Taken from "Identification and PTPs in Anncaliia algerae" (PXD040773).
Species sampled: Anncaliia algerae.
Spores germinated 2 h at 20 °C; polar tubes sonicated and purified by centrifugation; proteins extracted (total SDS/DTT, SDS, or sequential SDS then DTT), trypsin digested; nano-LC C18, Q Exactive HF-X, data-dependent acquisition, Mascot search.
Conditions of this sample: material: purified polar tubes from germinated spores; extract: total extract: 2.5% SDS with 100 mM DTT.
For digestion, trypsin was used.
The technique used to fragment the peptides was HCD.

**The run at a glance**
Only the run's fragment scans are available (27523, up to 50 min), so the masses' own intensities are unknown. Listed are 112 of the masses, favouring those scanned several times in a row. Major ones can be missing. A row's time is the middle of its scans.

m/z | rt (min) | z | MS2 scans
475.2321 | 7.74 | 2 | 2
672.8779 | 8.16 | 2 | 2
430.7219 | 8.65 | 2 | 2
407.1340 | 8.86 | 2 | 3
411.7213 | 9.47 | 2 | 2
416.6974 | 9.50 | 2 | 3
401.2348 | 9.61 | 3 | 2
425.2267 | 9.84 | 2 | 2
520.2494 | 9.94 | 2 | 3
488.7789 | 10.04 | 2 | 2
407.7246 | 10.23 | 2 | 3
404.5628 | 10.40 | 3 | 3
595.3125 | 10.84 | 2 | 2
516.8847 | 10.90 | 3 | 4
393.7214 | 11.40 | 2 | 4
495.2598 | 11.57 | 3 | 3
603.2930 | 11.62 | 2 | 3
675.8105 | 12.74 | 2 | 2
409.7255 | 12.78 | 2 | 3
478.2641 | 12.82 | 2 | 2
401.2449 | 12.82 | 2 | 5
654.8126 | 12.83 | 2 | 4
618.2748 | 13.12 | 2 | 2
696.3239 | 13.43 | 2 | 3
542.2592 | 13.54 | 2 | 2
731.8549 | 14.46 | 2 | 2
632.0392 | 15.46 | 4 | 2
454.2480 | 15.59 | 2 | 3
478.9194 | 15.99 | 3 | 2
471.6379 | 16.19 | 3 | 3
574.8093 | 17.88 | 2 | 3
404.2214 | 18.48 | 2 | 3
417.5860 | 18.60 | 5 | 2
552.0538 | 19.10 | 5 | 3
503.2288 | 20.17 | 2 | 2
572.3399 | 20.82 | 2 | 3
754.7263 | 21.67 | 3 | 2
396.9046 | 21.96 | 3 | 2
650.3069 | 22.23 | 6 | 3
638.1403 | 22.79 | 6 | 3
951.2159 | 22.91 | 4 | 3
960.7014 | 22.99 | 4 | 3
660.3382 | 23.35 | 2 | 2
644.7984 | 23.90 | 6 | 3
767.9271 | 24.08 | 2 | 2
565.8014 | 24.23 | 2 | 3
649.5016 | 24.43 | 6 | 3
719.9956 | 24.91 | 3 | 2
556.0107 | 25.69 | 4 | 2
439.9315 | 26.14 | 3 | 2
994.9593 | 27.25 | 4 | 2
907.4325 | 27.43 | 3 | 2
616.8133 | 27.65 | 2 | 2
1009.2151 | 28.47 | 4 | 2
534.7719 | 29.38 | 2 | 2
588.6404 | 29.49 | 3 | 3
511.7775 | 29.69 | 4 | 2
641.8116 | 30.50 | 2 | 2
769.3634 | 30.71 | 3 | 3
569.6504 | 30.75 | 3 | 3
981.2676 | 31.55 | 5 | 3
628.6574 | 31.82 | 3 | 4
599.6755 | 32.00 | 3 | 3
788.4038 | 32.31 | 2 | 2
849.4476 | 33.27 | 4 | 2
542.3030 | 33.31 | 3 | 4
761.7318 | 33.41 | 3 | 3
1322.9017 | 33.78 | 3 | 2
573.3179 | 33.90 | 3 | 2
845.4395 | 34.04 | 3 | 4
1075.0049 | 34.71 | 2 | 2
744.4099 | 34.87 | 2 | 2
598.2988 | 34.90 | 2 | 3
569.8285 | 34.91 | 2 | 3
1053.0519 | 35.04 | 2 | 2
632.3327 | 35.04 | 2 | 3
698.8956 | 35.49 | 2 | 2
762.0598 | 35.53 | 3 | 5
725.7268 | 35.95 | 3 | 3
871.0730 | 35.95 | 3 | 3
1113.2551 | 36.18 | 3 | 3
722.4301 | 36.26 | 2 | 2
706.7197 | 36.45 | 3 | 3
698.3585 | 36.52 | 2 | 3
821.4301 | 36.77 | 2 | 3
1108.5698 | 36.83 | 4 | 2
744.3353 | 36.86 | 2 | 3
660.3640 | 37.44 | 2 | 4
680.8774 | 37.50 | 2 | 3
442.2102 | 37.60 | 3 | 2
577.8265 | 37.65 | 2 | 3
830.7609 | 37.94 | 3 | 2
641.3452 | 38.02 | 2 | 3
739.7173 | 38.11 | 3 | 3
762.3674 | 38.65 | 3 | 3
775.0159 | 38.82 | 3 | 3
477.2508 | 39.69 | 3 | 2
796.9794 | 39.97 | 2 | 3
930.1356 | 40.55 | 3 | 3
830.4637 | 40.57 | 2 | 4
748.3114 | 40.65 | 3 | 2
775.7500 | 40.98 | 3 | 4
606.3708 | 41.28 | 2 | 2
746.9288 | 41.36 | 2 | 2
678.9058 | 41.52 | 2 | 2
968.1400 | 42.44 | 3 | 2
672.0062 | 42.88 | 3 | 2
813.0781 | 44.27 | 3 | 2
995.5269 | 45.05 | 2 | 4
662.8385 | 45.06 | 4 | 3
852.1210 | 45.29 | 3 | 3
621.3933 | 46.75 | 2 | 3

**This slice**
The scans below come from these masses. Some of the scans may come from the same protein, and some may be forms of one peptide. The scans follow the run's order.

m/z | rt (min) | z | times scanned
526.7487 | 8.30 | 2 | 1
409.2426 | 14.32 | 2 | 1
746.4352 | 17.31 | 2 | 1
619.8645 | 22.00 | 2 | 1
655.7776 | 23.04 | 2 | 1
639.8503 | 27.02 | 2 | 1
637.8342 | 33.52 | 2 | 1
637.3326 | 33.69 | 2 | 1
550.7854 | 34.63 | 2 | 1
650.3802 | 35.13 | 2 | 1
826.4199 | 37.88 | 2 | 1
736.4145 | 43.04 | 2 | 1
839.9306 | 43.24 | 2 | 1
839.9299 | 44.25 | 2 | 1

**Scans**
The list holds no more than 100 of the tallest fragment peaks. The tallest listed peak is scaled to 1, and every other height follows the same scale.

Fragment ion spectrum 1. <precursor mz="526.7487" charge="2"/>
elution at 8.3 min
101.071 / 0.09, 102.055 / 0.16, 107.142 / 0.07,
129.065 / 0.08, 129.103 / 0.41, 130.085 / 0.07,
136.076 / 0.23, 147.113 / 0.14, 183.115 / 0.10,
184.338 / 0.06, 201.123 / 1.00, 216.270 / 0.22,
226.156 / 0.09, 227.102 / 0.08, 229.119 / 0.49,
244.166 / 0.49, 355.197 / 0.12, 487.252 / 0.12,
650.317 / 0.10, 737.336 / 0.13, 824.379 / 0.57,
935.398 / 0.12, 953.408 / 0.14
Ions assigned: 147.113 y1, 244.166 y2, 487.252 y4, 650.317 y5, 824.379 y7, 229.119 b2, 129.103 y1-H2O, 130.085 y1-NH3, 226.156 y2-H2O, 355.197 y3-NH3, 201.123 a2, 101.071 immonium Q, 102.055 immonium E, 136.076 immonium Y
Plausible peptides: {"VESSYDQPK": "99%"}

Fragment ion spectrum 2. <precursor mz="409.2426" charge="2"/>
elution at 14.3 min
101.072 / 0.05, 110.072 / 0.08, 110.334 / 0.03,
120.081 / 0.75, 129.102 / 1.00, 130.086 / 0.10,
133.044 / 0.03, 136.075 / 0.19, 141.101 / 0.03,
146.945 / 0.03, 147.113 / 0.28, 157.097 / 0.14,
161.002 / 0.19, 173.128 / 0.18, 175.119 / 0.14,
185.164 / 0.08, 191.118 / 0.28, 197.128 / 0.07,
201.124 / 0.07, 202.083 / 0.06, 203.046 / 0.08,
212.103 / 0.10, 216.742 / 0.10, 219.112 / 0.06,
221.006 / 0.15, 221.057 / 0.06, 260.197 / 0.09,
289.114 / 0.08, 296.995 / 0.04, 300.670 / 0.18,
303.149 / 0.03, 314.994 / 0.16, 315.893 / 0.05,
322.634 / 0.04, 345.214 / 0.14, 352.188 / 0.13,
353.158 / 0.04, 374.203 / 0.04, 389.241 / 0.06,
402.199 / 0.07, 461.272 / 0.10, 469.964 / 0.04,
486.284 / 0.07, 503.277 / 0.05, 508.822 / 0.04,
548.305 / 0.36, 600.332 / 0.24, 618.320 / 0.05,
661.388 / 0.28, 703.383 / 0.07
Ions assigned: 147.113 y1, 260.197 y2, 461.272 y4, 548.305 y5, 661.388 y6, 157.097 b2, 130.086 y1-NH3, 129.102 a2, 289.114 SSN internal, 402.199 ISSN internal
Plausible peptides: {"GVISSNLK": "85%"}

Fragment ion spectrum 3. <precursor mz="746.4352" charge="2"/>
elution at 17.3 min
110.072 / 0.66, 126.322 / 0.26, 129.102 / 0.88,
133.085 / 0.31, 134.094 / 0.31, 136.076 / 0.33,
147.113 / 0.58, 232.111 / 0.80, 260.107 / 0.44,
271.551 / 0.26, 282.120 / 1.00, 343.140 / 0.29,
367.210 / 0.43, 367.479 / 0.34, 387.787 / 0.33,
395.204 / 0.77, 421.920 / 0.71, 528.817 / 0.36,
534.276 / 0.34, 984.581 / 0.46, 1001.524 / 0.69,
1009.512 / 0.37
Ions assigned: 147.113 y1, 984.581 y9, 282.120 b3, 395.204 b4, 129.102 y1-H2O, 367.210 a4, 110.072 immonium H
Plausible peptides: {"GSHLIGKPSLQNIK": "75%"}

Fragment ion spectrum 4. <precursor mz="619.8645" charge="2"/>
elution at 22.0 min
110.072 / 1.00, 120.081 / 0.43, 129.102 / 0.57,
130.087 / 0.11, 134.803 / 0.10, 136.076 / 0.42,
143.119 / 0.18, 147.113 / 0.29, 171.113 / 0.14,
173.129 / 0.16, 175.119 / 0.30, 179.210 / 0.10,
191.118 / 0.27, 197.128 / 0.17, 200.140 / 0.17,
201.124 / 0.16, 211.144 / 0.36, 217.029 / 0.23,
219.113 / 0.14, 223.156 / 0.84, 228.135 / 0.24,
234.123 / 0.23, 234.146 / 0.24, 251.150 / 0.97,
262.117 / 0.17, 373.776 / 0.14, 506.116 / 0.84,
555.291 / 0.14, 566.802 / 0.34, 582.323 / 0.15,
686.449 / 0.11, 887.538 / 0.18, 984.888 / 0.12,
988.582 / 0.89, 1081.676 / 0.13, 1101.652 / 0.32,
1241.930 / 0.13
Ions assigned: 175.119 y1, 686.449 y6, 887.538 y8, 988.582 y9, 1101.652 y10, 251.150 b2, 223.156 a2, 110.072 immonium H
Plausible peptides: {"HLTNSAIITLR": "99%"}

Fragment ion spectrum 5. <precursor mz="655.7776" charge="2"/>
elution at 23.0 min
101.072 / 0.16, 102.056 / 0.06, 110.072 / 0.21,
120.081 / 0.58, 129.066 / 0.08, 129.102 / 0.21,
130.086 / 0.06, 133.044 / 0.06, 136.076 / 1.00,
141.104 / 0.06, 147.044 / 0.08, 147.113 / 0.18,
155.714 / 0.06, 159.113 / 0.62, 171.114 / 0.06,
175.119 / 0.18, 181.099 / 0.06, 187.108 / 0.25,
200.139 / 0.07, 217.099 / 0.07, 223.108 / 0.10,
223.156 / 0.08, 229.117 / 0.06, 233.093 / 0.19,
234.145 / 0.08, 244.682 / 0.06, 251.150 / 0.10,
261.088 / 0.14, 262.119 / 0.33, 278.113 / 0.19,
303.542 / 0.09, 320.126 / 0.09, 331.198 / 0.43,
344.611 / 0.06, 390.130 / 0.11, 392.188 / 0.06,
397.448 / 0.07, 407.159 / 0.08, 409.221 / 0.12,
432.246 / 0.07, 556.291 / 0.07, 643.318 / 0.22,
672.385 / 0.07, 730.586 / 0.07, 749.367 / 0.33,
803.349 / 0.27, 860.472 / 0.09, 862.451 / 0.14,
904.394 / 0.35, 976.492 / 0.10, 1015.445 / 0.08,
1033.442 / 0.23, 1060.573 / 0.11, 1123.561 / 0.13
Ions assigned: 175.119 y1, 409.221 y3, 556.291 y4, 643.318 y5, 803.349 y6, 904.394 y7, 1033.442 y8, 278.113 b2, 407.159 b3, 392.188 y3-NH3, 1015.445 y8-H2O, 261.088 b2-NH3, 390.130 b3-NH3, 102.056 immonium E, 120.081 immonium F, 133.044 immonium C(cam), 136.076 immonium Y
Plausible peptides: {"YNETC[Carbamidomethyl]SFFSR": "99%"}

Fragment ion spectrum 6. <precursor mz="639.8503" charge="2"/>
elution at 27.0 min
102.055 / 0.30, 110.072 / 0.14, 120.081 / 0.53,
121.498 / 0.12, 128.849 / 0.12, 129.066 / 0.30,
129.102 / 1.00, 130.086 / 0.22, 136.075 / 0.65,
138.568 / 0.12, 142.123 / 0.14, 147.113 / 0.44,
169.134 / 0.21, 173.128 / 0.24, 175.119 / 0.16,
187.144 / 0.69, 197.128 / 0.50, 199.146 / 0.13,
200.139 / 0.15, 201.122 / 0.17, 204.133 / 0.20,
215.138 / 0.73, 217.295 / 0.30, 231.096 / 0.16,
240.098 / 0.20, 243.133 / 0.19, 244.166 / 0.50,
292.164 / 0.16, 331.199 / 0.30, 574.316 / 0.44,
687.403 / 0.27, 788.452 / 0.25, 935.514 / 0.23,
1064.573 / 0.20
Ions assigned: 147.113 y1, 244.166 y2, 331.199 y3, 574.316 y6, 687.403 y7, 788.452 y8, 935.514 y9, 1064.573 y10, 215.138 b2, 129.102 y1-H2O, 130.086 y1-NH3, 197.128 b2-H2O, 187.144 a2, 231.096 TE internal, 102.055 immonium E, 120.081 immonium F
Plausible peptides: {"LTEFTLGSVSPK": "99%"}

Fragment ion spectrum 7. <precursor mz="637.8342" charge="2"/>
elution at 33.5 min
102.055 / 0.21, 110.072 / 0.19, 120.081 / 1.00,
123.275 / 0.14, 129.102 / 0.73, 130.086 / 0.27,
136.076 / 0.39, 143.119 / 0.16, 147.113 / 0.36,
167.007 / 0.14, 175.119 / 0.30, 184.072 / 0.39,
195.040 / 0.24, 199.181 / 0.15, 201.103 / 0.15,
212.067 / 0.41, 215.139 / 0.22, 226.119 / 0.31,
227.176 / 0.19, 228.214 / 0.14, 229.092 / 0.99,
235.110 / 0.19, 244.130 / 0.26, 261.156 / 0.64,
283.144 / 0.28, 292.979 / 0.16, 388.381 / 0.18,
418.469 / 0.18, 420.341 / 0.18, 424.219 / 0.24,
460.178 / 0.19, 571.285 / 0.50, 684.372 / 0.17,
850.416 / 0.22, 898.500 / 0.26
Ions assigned: 147.113 y1, 261.156 y2, 424.219 y3, 571.285 y4, 684.372 y5, 898.500 y7, 229.092 b2, 129.102 y1-H2O, 130.086 y1-NH3, 244.130 y2-NH3, 212.067 b2-NH3, 460.178 b4-NH3, 199.181 LL-CO internal, 215.139 TL internal, 227.176 LL internal, 120.081 immonium F, 136.076 immonium Y
Plausible peptides: {"NNFTLLFYNK selected as M+1": "99%"}

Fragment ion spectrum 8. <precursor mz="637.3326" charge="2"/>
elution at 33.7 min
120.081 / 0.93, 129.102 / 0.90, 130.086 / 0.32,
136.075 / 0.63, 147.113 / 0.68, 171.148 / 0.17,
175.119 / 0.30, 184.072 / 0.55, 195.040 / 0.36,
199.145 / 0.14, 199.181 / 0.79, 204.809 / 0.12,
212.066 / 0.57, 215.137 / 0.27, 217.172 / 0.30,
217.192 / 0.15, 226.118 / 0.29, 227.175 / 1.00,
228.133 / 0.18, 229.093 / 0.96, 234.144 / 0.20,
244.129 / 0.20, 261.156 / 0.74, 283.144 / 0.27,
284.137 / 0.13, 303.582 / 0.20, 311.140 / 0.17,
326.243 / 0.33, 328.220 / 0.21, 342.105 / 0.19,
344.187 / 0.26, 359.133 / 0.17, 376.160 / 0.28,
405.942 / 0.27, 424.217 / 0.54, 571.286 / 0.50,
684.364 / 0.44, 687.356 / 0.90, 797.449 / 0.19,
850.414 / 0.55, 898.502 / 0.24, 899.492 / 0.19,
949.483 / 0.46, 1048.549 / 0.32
Ions assigned: 147.113 y1, 261.156 y2, 424.217 y3, 571.286 y4, 684.364 y5, 797.449 y6, 898.502 y7, 229.093 b2, 376.160 b3, 129.102 y1-H2O, 130.086 y1-NH3, 244.129 y2-NH3, 212.066 b2-NH3, 359.133 b3-NH3, 199.181 LL-CO internal, 215.137 TL internal, 227.175 LL internal, 283.144 FY-CO internal, 311.140 FY internal, 328.220 TLL internal, 120.081 immonium F, 136.075 immonium Y
Plausible peptides: {"NNFTLLFYNK": "99%"}

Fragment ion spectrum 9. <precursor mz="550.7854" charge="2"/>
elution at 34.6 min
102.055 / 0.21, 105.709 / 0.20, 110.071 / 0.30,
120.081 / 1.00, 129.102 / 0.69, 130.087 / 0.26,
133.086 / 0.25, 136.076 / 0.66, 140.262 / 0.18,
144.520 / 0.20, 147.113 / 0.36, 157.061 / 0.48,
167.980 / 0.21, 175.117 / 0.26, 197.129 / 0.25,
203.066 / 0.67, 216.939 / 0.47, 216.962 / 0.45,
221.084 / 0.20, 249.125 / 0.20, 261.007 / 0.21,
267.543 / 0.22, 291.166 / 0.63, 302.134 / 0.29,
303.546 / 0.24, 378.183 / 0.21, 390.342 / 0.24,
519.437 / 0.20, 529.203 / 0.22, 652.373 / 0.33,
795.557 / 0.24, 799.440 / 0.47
Ions assigned: 147.113 y1, 291.166 y3, 652.373 y6, 799.440 y7, 203.066 b2, 302.134 b3, 129.102 y1-H2O, 130.087 y1-NH3, 120.081 immonium F
Plausible peptides: {"SDVFTFISGK": "85%"}

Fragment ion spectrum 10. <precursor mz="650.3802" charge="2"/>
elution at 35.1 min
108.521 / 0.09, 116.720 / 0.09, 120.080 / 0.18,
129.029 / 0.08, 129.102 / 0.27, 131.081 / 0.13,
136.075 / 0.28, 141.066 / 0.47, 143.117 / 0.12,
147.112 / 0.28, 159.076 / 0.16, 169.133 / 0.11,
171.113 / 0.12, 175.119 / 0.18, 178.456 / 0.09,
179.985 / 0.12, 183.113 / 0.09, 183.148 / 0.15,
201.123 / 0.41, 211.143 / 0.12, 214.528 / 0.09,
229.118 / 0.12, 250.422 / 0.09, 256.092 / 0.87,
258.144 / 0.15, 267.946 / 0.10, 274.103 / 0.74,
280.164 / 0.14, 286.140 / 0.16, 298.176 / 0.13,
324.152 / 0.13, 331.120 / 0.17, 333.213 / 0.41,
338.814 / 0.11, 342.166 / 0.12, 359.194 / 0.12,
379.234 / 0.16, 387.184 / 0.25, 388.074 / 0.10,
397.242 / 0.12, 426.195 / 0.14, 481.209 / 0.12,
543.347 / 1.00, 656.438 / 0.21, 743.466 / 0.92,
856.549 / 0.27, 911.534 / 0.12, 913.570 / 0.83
Ions assigned: 147.112 y1, 333.213 y3, 543.347 y5, 656.438 y6, 743.466 y7, 856.549 y8, 913.570 y9, 159.076 b2, 274.103 b3, 387.184 b4, 129.102 y1-H2O, 141.066 b2-H2O, 256.092 b3-H2O, 426.195 b5-H2O, 131.081 a2, 359.194 a4, 143.117 LG-CO internal, 171.113 LG internal, 183.113 IS-H2O internal, 183.148 LP-CO internal, 201.123 IS internal, 211.143 LP internal, 229.118 DL internal, 258.144 GIS internal, 280.164 SLP-H2O internal, 286.140 DLG internal, 298.176 SLP internal, 397.242 PISV internal
Plausible peptides: {"GTDLGISLPISVK": "99%"}

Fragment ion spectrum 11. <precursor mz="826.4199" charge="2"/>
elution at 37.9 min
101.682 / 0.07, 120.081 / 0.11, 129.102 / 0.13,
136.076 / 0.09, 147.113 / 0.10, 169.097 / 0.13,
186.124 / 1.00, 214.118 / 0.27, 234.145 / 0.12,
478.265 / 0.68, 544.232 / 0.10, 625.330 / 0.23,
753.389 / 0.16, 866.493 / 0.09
Ions assigned: 147.113 y1, 234.145 y2, 478.265 y4, 625.330 y5, 753.389 y6, 214.118 b2, 544.232 b5, 129.102 y1-H2O, 186.124 a2, 120.081 immonium F
Plausible peptides: {"NVNDTLEIQFPFSK": "99%"}

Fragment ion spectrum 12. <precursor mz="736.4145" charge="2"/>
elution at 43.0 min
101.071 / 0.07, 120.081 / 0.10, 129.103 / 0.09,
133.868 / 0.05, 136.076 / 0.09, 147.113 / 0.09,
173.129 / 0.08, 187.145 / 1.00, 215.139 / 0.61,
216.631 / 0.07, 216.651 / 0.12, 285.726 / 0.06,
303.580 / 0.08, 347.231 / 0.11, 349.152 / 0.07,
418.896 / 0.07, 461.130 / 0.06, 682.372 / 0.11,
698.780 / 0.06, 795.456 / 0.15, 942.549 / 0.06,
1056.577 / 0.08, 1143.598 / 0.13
Ions assigned: 147.113 y1, 347.231 y3, 682.372 y6, 795.456 y7, 1056.577 y9, 1143.598 y10, 215.139 b2, 129.103 y1-H2O, 187.145 a2, 349.152 SNF internal, 120.081 immonium F
Plausible peptides: {"TLLSNFLTFSSLK selected as M+1": "99%"}

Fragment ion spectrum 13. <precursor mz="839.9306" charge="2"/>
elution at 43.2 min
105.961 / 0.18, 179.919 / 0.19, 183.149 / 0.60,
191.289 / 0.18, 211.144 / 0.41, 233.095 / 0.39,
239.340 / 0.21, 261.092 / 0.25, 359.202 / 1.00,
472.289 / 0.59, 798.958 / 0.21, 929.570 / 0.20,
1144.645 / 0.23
Ions assigned: 359.202 y3, 472.289 y4, 261.092 b2, 233.095 a2, 183.149 PL-CO internal, 211.144 PL internal
Plausible peptides: {"EMPLSEFM[Oxidation]LLLPSR": "55%"}

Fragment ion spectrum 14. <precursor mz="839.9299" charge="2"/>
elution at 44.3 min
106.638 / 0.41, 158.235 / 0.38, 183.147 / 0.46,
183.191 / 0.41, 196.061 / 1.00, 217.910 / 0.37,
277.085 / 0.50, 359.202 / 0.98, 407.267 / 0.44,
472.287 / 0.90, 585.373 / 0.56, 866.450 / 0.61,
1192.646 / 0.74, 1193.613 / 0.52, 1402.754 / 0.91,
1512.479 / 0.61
Ions assigned: 359.202 y3, 472.287 y4, 585.373 y5, 1192.646 y10, 1402.754 y12, 277.085 b2
Plausible peptides: {"EM[Oxidation]PLSEFMLLLPSR": "90%"}

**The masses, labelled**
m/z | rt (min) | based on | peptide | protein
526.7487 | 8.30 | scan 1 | VESSYDQPK | Ribosomal protein S19 (A0A059F488)
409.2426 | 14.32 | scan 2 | GVISSNLK | Uncharacterized protein (A0A059F044)
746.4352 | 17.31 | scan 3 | GSHLIGKPSLQNIK (uncertain) | FAD-binding FR-type domain-containing protein (A0A059F356), if the peptide is right
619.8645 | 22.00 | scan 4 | HLTNSAIITLR | Uncharacterized protein (A0A059F044)
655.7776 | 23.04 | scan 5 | YNETC[Carbamidomethyl]SFFSR | Uncharacterized protein (A0A059F044)
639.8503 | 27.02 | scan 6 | LTEFTLGSVSPK | Uncharacterized protein (A0A059F044)
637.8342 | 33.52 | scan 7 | NNFTLLFYNK selected as M+1 | FAD-binding FR-type domain-containing protein (A0A059F356)
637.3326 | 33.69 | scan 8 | NNFTLLFYNK | FAD-binding FR-type domain-containing protein (A0A059F356)
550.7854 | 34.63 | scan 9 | SDVFTFISGK | Uncharacterized protein (A0A059F044)
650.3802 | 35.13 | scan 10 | GTDLGISLPISVK | Uncharacterized protein (A0A059F044)
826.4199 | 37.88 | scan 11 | NVNDTLEIQFPFSK | FAD-binding FR-type domain-containing protein (A0A059F356)
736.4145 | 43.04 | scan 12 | TLLSNFLTFSSLK selected as M+1 | Uncharacterized protein (A0A059F044)
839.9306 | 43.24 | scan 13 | EMPLSEFM[Oxidation]LLLPSR (uncertain) | Ribosomal protein S19 (A0A059F488), if the peptide is right
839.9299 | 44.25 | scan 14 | EM[Oxidation]PLSEFMLLLPSR | Ribosomal protein S19 (A0A059F488)

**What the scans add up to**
- Scans 1 and 14: 2 peptides of Ribosomal protein S19 (H312_00826, A0A059F488). These scans cover residues 29-42 and 69-77 of its 148 residues. Scan 13 may belong here too.
- Scans 2, 4, 5, 6, 9, 10 and 12: 7 peptides of Uncharacterized protein (H312_01970, A0A059F044). These scans cover residues 163-174, 232-244, 302-309, 445-455, 548-557, 813-822 and 868-880 of its 1014 residues.
- Scans 7, 8 and 11: 2 peptides of FAD-binding FR-type domain-containing protein (H312_01100, A0A059F356). These scans cover residues 79-92 and 125-134 of its 224 residues. Scan 3 may belong here too.